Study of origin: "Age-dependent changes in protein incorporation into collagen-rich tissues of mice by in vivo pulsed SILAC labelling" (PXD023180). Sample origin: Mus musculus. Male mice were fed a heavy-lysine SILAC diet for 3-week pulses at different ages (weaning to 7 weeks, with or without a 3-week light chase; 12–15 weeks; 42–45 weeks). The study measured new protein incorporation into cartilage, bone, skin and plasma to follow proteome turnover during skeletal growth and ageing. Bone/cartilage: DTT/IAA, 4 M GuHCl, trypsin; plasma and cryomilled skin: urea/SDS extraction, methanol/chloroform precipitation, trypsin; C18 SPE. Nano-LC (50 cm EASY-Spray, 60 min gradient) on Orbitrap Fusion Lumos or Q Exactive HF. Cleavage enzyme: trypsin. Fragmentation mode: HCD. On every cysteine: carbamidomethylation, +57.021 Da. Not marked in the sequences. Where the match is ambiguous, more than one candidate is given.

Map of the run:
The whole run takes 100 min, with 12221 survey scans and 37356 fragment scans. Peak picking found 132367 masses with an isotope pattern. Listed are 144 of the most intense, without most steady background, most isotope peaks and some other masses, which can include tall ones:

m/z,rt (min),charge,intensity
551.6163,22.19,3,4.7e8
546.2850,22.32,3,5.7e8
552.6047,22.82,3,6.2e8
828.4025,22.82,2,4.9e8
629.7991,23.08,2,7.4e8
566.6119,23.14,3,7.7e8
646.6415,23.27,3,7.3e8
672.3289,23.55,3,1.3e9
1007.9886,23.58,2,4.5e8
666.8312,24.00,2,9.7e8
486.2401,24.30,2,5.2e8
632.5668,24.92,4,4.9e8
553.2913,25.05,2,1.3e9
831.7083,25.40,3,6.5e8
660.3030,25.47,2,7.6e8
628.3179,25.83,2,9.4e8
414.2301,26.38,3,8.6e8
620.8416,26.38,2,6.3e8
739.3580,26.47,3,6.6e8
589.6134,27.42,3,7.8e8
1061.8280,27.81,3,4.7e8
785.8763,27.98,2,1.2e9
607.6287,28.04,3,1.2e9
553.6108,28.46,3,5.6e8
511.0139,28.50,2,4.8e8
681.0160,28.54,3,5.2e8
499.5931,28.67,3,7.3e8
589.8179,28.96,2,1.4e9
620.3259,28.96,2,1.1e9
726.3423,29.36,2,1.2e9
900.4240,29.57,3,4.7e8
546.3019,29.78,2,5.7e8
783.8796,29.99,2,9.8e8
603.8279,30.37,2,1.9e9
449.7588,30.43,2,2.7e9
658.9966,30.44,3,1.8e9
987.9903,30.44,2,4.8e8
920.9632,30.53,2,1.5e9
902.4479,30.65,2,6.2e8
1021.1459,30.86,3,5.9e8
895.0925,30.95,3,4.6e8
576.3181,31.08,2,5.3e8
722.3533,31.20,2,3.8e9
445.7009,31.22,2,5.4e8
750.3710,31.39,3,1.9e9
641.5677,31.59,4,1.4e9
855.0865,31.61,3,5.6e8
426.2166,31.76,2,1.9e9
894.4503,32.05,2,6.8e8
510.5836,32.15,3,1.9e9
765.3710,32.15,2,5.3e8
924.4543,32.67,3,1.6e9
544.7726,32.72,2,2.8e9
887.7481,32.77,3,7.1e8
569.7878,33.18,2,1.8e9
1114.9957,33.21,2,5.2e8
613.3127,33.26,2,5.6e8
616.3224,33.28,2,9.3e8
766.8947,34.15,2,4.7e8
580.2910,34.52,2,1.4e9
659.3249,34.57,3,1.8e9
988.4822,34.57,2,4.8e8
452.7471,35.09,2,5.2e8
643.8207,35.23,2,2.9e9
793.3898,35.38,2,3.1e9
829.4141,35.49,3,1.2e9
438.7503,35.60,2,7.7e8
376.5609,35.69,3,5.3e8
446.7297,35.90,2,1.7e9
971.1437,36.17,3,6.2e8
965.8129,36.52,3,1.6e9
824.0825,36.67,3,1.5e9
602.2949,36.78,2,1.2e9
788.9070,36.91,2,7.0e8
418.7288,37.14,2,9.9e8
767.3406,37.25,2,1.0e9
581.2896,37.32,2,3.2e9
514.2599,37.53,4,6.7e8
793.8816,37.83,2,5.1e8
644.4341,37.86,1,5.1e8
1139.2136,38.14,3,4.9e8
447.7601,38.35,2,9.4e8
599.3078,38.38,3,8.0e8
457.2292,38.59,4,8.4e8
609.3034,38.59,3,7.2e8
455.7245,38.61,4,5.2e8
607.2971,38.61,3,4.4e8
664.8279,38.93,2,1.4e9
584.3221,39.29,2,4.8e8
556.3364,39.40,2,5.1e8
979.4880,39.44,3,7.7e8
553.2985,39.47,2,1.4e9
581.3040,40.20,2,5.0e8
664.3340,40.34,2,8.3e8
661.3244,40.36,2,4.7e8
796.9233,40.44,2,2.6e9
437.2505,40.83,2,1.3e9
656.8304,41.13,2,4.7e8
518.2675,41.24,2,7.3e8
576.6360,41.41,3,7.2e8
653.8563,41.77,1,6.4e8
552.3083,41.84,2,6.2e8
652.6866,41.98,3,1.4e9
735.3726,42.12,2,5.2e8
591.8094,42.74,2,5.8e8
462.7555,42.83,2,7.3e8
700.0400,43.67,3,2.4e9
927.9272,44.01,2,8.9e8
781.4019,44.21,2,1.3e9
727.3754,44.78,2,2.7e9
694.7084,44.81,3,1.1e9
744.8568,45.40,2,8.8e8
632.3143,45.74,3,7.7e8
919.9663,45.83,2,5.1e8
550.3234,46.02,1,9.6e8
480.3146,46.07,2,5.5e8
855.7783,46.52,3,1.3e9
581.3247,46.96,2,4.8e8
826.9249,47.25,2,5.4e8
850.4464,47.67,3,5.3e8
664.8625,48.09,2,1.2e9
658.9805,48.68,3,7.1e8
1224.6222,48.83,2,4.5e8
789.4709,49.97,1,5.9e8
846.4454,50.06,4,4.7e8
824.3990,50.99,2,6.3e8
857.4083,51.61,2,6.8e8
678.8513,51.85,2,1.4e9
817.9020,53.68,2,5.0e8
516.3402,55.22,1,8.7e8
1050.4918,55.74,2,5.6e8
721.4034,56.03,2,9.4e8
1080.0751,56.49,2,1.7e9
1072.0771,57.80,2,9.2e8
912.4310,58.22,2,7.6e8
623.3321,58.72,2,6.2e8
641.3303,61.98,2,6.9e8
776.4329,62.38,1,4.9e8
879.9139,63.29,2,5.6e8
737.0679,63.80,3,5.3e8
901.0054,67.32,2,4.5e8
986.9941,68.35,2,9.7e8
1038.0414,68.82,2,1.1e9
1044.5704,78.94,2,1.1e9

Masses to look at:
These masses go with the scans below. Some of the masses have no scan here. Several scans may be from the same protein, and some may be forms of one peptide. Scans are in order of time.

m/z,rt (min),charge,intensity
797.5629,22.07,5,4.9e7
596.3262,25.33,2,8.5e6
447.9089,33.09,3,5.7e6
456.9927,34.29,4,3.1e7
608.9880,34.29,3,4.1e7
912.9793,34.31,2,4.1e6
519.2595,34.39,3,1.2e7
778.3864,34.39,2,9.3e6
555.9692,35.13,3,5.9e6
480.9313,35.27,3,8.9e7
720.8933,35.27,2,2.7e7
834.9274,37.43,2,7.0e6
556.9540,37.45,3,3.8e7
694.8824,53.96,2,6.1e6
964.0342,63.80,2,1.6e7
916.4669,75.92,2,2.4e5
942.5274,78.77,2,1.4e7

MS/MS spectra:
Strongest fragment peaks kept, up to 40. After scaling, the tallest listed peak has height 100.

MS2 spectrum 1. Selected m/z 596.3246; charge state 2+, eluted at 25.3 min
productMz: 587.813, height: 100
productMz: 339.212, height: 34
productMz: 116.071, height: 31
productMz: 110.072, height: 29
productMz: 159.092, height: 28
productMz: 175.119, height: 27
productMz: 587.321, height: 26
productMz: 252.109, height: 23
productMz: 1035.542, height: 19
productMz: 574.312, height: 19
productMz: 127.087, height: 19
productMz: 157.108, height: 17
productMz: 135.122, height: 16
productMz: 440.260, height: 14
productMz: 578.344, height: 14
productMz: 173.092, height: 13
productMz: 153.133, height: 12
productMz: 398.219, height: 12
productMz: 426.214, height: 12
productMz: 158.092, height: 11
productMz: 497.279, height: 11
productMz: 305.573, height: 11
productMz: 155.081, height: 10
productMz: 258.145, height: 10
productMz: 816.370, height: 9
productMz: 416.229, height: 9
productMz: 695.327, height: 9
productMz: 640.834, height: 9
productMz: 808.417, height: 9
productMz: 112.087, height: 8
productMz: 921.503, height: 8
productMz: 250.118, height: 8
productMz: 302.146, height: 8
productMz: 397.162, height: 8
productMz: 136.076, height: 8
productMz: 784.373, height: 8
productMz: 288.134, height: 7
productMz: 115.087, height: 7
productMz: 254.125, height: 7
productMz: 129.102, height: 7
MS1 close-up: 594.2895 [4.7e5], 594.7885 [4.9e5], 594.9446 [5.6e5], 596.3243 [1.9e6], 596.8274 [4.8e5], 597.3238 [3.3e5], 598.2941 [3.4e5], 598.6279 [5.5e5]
Peak annotations: y1 +R (175.119); y5^2 (254.125); y7 +TS (695.327); y8 +L (808.417); y9 +I (921.503); y10 +N (1035.542); y1-H2O (157.108); y1-NH3 (158.092); y3-NH3 (302.146); parent-H2O^2 (587.321); parent-NH3^2 (587.813); immonium R-NH3 (112.087)
Candidates, best first:
- RNILTSSTGSR: secure, 99%
Protein: Collagen alpha-3(VI) chain (Col6a3, E9PWQ3)

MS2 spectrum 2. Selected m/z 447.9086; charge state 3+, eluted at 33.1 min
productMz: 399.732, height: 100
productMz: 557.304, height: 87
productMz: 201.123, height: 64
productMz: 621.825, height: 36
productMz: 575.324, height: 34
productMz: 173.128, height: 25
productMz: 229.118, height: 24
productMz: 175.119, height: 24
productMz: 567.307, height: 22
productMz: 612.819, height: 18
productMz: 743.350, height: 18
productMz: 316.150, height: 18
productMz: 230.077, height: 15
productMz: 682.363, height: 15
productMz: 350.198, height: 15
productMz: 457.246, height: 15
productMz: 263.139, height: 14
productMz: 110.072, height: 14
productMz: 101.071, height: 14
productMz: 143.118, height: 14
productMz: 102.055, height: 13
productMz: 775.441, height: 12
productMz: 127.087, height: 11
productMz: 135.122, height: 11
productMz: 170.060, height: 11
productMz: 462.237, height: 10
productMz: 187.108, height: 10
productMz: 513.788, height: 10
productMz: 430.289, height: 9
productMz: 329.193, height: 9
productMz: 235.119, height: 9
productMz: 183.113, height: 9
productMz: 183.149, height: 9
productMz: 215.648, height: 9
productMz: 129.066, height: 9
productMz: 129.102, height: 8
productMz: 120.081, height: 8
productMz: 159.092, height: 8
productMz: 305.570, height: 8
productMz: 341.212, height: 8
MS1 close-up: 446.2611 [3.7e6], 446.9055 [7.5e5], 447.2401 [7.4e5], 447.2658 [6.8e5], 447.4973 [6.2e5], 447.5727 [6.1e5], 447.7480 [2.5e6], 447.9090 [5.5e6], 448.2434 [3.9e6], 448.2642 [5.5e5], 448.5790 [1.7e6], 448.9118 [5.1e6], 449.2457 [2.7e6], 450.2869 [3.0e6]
Peak annotations: y1 +R (175.119); y3 +RV (430.289); y3^2 (215.648); y6^2 +GPD (350.198); y7^2 +V (399.732); y8^2 +D (457.246); y9^2 +L (513.788); y10^2 +S (557.304); y11^2 +E (621.825); b2 +VE (229.118); b3 +S (316.150); y6-NH3 (682.363); y11-H2O^2 (612.819); a2 (201.123); immonium E (102.055)
Candidates, best first:
- VESLDVGPDRVR: secure, 99%
Protein: Collagen alpha-3(VI) chain (Col6a3, E9PWQ3)

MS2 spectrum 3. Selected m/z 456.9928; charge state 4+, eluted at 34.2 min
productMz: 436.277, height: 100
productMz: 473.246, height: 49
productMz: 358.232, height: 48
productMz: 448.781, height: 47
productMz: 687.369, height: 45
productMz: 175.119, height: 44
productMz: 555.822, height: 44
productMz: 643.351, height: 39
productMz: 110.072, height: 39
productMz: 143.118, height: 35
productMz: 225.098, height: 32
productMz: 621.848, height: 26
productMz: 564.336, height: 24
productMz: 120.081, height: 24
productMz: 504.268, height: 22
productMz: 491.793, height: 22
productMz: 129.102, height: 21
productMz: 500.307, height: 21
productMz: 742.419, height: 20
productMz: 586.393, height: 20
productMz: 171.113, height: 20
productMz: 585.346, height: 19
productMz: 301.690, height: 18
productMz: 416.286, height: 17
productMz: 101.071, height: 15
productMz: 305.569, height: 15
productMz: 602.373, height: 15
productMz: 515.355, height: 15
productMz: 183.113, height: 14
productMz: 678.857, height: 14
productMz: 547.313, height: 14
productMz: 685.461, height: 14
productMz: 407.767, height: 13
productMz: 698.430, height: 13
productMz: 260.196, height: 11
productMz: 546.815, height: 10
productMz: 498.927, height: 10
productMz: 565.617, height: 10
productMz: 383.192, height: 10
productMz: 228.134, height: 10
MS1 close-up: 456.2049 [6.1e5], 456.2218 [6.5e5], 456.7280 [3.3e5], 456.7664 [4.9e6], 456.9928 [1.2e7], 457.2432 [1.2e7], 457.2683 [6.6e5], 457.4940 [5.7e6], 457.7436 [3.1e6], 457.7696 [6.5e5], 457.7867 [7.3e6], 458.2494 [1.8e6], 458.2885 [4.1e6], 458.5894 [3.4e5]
Peak annotations: y1 +R (175.119); y5 (602.373); y5^2 (301.690); y6^2 +I (358.232); y7^2 +V (407.767); y8^2 +G (436.277); y9^2 +Q (500.307); y10^2 +Q (564.336); y11^2 +D (621.848); y12^2 +M (687.369); y13^3 +H (504.268); b2 +LN (228.134); y5-NH3 (585.346); y6-NH3 (698.430); y9-NH3^2 (491.793); y10-NH3^2 (555.822); y12-NH3^2 (678.857); int. SH (225.098); immonium Q (101.071); immonium H (110.072)
Candidates, best first:
- LNSHMDQQGVISAIRR: secure, 99%
Protein: Collagen alpha-3(VI) chain (Col6a3, E9PWQ3)

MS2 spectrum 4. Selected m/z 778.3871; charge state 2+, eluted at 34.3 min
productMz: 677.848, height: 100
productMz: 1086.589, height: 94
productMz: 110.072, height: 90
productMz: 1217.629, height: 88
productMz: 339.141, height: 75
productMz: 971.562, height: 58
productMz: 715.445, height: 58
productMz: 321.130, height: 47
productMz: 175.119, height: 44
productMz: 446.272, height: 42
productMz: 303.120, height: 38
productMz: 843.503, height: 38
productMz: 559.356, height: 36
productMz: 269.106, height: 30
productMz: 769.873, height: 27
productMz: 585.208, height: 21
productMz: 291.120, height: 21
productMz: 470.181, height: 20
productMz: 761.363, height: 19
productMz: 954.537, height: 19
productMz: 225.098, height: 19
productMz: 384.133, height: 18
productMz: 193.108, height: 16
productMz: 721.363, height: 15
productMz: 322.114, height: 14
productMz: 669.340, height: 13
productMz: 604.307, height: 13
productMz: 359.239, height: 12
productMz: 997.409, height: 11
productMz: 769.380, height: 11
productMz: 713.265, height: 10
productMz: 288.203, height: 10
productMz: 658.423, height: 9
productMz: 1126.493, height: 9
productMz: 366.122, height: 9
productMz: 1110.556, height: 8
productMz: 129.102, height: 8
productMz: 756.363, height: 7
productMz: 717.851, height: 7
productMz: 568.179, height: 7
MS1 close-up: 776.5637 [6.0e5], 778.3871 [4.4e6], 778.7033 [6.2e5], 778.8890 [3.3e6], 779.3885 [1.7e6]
Peak annotations: y1 +R (175.119); y2 +I (288.203); y3 +A (359.239); y4 +S (446.272); y5 +I (559.356); y6 +V (658.423); y7 +G (715.445); y8 +Q (843.503); y9 +Q (971.562); y10 +D (1086.589); y11 +M (1217.629); y12^2 +H (677.848); y13^2 +S (721.363); b3 +NSH (339.141); b4 +M (470.181); b5 +D (585.208); b6 +Q (713.265); b9 +QGV (997.409); y9-NH3 (954.537); y12-NH3^2 (669.340); b3-H2O (321.130); b3-NH3 (322.114); b5-NH3 (568.179); parent-H2O^2 (769.380); parent-NH3^2 (769.873); int. SH (225.098); int. HM (269.106); int. HMD (384.133); immonium H (110.072)
Candidates, best first:
- NSHMDQQGVISAIR: secure, 99%
Protein: Collagen alpha-3(VI) chain (Col6a3, E9PWQ3)

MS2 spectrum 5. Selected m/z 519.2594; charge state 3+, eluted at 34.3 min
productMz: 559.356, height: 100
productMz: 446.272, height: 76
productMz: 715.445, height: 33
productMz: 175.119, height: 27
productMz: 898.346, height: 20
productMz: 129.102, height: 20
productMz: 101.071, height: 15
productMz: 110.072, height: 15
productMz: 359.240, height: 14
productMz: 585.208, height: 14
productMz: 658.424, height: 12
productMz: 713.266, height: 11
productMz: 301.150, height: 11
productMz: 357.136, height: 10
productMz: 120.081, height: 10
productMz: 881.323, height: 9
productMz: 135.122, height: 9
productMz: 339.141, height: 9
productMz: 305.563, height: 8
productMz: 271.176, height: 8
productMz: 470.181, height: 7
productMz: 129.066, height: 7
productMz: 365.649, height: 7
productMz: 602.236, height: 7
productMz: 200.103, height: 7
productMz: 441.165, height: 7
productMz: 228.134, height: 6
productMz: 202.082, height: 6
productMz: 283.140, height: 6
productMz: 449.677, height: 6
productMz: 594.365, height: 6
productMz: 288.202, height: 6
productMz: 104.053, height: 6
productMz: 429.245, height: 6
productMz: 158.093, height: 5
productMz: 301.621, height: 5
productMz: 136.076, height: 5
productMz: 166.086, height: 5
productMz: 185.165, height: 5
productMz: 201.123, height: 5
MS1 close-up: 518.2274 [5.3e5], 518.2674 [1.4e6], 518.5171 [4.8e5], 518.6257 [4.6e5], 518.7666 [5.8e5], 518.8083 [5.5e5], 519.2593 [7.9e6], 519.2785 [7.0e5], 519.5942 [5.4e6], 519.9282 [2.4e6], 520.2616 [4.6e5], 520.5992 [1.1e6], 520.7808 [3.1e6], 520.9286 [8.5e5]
The same neutral mass as scan 4, in a different charge state and at about the same time. Shared peaks include that scan's b6, y1, y2, y3, y4, y5, y6 and y7.
Peak annotations: y1 +R (175.119); y2 +I (288.202); y3 +A (359.240); y4 +S (446.272); y5 +I (559.356); y6 +V (658.424); y7 +G (715.445); b2 +NS (202.082); b3 +H (339.141); b4 +M (470.181); b5 +D (585.208); b6 +Q (713.266); b6^2 (357.136); b8 +QG (898.346); b8^2 (449.677); y1-NH3 (158.093); y2-NH3 (271.176); y4-NH3 (429.245); b8-NH3 (881.323); b8-NH3^2 (441.165); int. IS (201.123); immonium Q (101.071); immonium M (104.053); immonium H (110.072)
Candidates, best first:
- NSHMDQQGVISAIR: secure, 99%
Protein: Collagen alpha-3(VI) chain (Col6a3, E9PWQ3)

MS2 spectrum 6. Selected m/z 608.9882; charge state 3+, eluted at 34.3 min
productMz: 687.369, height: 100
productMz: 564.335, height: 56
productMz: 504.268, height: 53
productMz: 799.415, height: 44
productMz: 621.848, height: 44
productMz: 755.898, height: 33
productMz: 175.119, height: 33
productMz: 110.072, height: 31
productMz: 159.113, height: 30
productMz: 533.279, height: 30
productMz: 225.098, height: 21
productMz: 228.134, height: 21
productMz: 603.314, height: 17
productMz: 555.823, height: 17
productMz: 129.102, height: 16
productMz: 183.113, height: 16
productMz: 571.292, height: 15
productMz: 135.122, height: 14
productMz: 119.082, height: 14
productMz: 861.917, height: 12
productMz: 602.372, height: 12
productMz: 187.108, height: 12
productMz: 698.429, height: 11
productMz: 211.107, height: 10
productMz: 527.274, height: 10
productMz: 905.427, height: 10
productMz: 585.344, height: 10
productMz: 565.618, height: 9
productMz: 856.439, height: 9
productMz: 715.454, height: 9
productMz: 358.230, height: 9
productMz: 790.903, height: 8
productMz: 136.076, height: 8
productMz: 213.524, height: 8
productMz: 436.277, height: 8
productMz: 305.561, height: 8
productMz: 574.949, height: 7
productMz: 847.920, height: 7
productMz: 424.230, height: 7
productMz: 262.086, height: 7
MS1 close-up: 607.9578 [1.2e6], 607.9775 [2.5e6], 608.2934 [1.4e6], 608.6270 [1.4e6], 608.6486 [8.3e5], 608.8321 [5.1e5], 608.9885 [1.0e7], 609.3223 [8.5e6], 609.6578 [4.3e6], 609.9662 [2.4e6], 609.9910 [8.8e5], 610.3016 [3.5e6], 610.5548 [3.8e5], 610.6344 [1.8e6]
Same neutral mass as scan 3, in a different charge state and at about the same time. The peaks in common include scan 3's y1, y5, y6^2, y8^2, y10^2, y11^2, y12^2 and y13^3.
Peak annotations: y1 +R (175.119); y5 (602.372); y6 +I (715.454); y6^2 (358.230); y8^2 +GV (436.277); y10^2 +QQ (564.335); y11^2 +D (621.848); y12^2 +M (687.369); y13^2 +H (755.898); y13^3 (504.268); y14^2 +S (799.415); y14^3 (533.279); y15^2 +N (856.439); y15^3 (571.292); b2 +LN (228.134); y5-NH3 (585.344); y6-NH3 (698.429); y10-NH3^2 (555.823); y14-NH3^2 (790.903); y15-NH3^2 (847.920); b2-NH3 (211.107); parent-NH3^3 (603.314); int. SH (225.098); immonium H (110.072)
Candidates, best first:
- LNSHMDQQGVISAIRR: secure, 99%
Protein: Collagen alpha-3(VI) chain (Col6a3, E9PWQ3)

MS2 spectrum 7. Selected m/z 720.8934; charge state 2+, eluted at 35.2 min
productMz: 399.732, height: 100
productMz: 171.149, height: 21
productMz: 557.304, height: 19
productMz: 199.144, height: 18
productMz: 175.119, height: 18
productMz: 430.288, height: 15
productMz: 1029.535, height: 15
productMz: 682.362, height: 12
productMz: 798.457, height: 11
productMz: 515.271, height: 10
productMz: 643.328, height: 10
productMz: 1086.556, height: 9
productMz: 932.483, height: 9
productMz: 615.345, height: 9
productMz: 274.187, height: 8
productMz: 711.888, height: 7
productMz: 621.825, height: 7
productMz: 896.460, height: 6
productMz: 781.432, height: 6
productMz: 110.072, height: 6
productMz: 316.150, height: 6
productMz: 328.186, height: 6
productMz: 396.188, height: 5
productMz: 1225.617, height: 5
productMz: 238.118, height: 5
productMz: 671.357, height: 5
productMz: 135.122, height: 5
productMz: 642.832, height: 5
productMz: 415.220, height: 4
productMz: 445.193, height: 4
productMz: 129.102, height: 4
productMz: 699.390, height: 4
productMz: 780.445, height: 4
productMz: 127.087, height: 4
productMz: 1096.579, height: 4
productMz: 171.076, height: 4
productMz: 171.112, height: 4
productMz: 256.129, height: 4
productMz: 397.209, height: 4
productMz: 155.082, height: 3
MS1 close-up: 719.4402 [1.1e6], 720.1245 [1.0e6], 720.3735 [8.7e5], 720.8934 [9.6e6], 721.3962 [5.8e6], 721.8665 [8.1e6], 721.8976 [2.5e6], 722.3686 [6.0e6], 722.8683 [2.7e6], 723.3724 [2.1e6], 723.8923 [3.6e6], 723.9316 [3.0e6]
Against scan 2, this peptide measures about 99.07 Da heavier. Shared peaks include that scan's y1, y3, y7^2, y10^2 and y11^2. Shifted by that mass: that scan's b2 to 328.186 (b3 here), b3 to 415.220 (b4 here).
Peak annotations: y1 +R (175.119); y2 +V (274.187); y3 +R (430.288); y6 +GPD (699.390); y7 +V (798.457); y7^2 (399.732); y10^2 +SLD (557.304); y11^2 +E (621.825); y12^2 +V (671.357); b2 +VV (199.144); b3 +E (328.186); b4 +S (415.220); b6 +LD (643.328); y6-NH3 (682.362); y7-H2O (780.445); y7-NH3 (781.432); y10-NH3 (1096.579); y11-NH3 (1225.617); b4-H2O (397.209); a2 (171.149); parent-H2O^2 (711.888); int. GP-CO (127.087); int. GP (155.082); int. VES (316.150); int. ESLD (445.193)
Candidates, best first:
- VVESLDVGPDRVR: secure, 99%
Protein: Collagen alpha-3(VI) chain (Col6a3, E9PWQ3)

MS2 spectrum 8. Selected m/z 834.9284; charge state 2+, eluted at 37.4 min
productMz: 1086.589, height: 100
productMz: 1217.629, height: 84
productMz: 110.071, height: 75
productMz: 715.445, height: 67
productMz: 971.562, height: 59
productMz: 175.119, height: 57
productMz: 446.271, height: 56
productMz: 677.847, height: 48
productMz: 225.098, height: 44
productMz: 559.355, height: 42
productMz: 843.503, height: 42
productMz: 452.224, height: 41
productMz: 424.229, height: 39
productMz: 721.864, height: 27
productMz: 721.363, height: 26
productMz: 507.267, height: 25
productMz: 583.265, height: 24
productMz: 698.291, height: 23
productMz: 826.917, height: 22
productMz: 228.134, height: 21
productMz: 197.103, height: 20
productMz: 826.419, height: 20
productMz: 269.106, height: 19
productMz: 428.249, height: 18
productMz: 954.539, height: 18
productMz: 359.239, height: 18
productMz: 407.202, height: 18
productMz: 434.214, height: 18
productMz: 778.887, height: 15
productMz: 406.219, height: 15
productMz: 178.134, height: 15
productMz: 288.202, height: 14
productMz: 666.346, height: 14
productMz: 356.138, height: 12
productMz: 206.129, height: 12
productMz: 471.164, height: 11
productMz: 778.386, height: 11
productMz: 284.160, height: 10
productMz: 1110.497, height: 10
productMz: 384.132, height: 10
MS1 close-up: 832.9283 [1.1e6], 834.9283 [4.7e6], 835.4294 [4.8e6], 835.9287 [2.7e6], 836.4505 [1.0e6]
Relative to scan 4, this peptide measures about 113.08 Da heavier. Shared peaks include scan 4's y5, y7, y8, y9, y10, y11, y12^2 and y13^2. Shifted by that mass: that scan's b3 to 452.224 (b4 here), b4 to 583.265 (b5 here), b5 to 698.291 (b6 here), b9 to 1110.497 (b10 here).
Peak annotations: y1 +R (175.119); y2 +I (288.202); y3 +A (359.239); y4 +S (446.271); y5 +I (559.355); y7 +GV (715.445); y8 +Q (843.503); y9 +Q (971.562); y10 +D (1086.589); y11 +M (1217.629); y12^2 +H (677.847); y13^2 +S (721.363); y14^2 +N (778.386); b2 +LN (228.134); b4 +SH (452.224); b5 +M (583.265); b6 +D (698.291); b10 (1110.497); y9-NH3 (954.539); b4-H2O (434.214); a4 (424.229); parent-NH3^2 (826.419); int. SH-CO (197.103); int. SH (225.098); int. HM (269.106); int. SHM (356.138); int. HMD (384.132); int. SHMD (471.164); immonium H (110.071); y13^2+i (721.864); y14^2+i (778.887); parent-NH3^2+i (826.917)
Candidates, best first:
- LNSHMDQQGVISAIR: secure, 99%
Protein: Collagen alpha-3(VI) chain (Col6a3, E9PWQ3)

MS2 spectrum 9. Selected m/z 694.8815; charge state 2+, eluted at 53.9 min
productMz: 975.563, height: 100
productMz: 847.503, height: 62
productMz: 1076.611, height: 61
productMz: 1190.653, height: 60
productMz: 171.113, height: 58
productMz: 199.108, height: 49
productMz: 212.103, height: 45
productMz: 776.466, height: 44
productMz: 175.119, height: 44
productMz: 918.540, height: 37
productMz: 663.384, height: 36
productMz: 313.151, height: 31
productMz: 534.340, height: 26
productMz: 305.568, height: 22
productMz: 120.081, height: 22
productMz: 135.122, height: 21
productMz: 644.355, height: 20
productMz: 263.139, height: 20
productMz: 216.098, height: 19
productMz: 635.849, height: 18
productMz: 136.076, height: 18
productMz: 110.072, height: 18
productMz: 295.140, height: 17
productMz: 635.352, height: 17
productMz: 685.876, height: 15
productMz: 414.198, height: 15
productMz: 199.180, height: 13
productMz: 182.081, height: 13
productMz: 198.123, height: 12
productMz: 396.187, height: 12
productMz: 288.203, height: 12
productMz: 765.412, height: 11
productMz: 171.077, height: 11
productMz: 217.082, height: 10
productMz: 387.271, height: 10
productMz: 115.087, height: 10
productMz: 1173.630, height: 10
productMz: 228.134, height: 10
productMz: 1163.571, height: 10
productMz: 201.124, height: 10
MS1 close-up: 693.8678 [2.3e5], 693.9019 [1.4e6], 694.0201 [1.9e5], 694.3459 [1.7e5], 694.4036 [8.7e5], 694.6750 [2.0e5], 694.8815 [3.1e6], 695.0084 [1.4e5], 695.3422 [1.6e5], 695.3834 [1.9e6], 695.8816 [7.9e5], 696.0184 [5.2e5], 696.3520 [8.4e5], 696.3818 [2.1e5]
Peak annotations: y1 +R (175.119); y2 +L (288.203); y3 +V (387.271); y4 +F (534.340); y5 +E (663.384); y6 +L (776.466); y7 +A (847.503); y8 +A (918.540); y9 +G (975.563); y10 +T (1076.611); y11 +N (1190.653); y12^2 +P (644.355); b2 +TP (199.108); b3 +N (313.151); b4 +T (414.198); y11-NH3 (1173.630); y12-H2O^2 (635.352); y12-NH3^2 (635.849); b3-H2O (295.140); b4-H2O (396.187); a2 (171.113); parent-H2O^2 (685.876); int. PN (212.103); int. NT (216.098); immonium F (120.081)
Candidates, best first:
- TPNTGAALEFVLR: secure, 99%
Protein: Collagen alpha-3(VI) chain (Col6a3, E9PWQ3)

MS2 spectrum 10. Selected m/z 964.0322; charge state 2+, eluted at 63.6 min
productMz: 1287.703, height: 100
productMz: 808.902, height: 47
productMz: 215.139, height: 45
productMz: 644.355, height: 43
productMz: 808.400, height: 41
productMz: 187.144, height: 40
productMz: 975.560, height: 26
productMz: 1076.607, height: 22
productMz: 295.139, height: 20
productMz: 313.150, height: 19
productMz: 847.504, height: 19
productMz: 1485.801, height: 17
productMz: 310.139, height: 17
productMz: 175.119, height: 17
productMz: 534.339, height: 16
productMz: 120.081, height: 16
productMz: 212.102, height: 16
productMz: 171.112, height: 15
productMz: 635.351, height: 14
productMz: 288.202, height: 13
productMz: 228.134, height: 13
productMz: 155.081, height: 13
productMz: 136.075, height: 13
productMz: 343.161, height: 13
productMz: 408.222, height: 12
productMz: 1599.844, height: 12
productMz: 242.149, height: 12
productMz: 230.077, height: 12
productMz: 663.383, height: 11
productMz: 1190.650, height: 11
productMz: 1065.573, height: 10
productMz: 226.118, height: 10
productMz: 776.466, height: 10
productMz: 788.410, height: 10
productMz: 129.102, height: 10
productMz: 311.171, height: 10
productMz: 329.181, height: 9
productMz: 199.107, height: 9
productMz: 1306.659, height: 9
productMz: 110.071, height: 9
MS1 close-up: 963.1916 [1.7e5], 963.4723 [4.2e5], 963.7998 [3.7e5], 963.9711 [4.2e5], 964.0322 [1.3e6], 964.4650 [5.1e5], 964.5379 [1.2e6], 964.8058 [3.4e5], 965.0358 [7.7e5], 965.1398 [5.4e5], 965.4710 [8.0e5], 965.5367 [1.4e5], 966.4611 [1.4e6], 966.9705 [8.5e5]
Against scan 9, this peptide measures about 538.30 Da heavier. Recurring here: that scan's y4, y5, y6, y7, y9, y10, y11 and y12^2.
Peak annotations: y1 +R (175.119); y2 +L (288.202); y4 +FV (534.339); y5 +E (663.383); y6 +L (776.466); y7 +A (847.504); y9 +GA (975.560); y10 +T (1076.607); y11 +N (1190.650); y12 +P (1287.703); y12^2 (644.355); y14 +PT (1485.801); y16 +GG (1599.844); b2 +TL (215.139); y12-H2O^2 (635.351); a2 (187.144); int. GP (155.081); int. LG (171.112); int. PT (199.107); int. PN (212.102); int. LGG (228.134); int. TPN-H2O (295.139); int. TPN (313.150); immonium F (120.081)
Candidates, best first:
- TLLGGPTPNTGAALEFVLR: secure, 99%
Protein: Collagen alpha-3(VI) chain (Col6a3, E9PWQ3)

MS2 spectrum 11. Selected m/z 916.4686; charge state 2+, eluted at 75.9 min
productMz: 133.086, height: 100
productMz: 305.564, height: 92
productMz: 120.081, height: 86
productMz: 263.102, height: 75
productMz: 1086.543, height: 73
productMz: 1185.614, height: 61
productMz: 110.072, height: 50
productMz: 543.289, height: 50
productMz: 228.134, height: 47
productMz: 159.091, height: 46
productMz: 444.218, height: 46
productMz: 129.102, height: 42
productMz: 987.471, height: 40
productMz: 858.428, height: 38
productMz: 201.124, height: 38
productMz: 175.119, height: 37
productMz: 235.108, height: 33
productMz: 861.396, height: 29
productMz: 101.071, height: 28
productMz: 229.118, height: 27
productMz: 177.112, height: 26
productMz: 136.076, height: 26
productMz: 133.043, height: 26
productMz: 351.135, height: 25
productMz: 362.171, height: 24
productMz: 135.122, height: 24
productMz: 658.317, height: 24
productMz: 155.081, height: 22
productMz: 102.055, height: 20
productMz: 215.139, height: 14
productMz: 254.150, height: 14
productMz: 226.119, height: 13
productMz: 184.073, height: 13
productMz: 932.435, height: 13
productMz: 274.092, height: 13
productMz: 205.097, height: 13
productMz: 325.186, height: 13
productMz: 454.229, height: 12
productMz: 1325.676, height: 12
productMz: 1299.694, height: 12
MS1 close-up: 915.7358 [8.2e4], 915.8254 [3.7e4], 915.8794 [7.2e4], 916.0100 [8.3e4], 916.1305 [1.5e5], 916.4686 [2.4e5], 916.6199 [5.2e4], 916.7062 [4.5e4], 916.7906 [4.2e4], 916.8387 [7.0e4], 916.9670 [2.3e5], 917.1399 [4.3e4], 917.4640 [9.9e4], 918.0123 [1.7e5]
Peak annotations: y1 +R (175.119); y4 +GPD (444.218); y5 +V (543.289); y6 +D (658.317); y8 +SL (858.428); y9 +E (987.471); y10 +V (1086.543); y11 +V (1185.614); b2 +DF (263.102); b3 +V (362.171); a2 (235.108); int. GP (155.081); int. SL (201.124); int. VQ (228.134); int. VE (229.118); int. VGP (254.150); immonium Q (101.071); immonium E (102.055); immonium F (120.081)
Candidates, best first:
- DFVQRVVESLDVGPDR via the M+1 peak: probable, 95%
Protein: Collagen alpha-3(VI) chain (Col6a3, E9PWQ3)

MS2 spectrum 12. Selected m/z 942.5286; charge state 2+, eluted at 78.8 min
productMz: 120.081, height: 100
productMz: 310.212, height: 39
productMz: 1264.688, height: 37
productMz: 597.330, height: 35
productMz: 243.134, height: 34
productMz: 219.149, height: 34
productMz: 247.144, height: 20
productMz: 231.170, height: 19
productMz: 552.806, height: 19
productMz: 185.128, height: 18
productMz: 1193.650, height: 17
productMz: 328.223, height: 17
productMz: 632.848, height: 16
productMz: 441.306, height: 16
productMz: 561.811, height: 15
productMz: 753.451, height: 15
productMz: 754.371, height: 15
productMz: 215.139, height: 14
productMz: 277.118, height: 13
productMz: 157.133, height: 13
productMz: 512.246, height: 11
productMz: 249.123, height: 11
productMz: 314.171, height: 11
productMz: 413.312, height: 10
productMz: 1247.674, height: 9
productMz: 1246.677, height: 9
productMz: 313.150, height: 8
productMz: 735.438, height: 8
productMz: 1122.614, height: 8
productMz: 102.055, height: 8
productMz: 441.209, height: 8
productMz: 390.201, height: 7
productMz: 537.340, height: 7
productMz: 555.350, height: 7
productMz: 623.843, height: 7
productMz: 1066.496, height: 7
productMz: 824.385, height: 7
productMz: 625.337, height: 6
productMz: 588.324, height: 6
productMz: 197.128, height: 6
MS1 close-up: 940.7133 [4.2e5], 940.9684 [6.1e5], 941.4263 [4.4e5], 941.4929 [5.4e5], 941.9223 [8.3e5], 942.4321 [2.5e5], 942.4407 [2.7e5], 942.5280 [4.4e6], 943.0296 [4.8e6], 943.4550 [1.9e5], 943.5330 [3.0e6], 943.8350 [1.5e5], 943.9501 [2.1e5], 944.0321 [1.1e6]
Peak annotations: y2 +VL (231.170); b2 +LT (215.139); b3 +L (328.223); b4 +L (441.306); b6 +GG (555.350); b8 +PT (753.451); b12 (1122.614); b13 +A (1193.650); b14 +A (1264.688); b2-H2O (197.128); b3-H2O (310.212); b6-H2O (537.340); b8-H2O (735.438); b14-H2O (1246.677); a4 (413.312); int. AL-CO (157.133); int. AL (185.128); int. FV-CO (219.149); int. LE (243.134); int. FV (247.144); int. EF-CO (249.123); int. EF (277.118); int. TPN (313.150); int. ALE (314.171); int. LEF (390.201); int. PNTGA (441.209); int. PNTGAA (512.246); immonium E (102.055); immonium F (120.081); b14-H2O+i (1247.674)
Candidates, best first:
- LTLLGGPTPNTGAALEFVL: secure, 99%
Protein: Collagen alpha-3(VI) chain (Col6a3, E9PWQ3)

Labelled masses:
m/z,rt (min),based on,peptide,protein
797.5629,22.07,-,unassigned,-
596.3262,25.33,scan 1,RNILTSSTGSR,Col6a3
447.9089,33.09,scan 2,VESLDVGPDRVR,Col6a3
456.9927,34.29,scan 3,LNSHMDQQGVISAIRR,Col6a3
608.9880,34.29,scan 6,LNSHMDQQGVISAIRR,Col6a3
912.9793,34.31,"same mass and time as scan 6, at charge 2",LNSHMDQQGVISAIRR,Col6a3
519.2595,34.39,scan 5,NSHMDQQGVISAIR,Col6a3
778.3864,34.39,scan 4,NSHMDQQGVISAIR,Col6a3
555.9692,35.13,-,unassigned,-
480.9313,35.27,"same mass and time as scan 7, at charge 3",VVESLDVGPDRVR,Col6a3
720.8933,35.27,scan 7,VVESLDVGPDRVR,Col6a3
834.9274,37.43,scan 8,LNSHMDQQGVISAIR,Col6a3
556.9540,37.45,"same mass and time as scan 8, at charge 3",LNSHMDQQGVISAIR,Col6a3
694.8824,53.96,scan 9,TPNTGAALEFVLR,Col6a3
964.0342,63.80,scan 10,TLLGGPTPNTGAALEFVLR,Col6a3
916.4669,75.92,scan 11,DFVQRVVESLDVGPDR via the M+1 peak,Col6a3
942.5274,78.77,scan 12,LTLLGGPTPNTGAALEFVL,Col6a3

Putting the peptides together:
- Scans 1, 2, 3, 4, 5, 6, 7, 8, 9, 10, 11 and 12: 10 peptides of Collagen alpha-3(VI) chain (Col6a3, E9PWQ3). These scans cover residues 1046-1063 and 1079-1124 of its 3284 residues.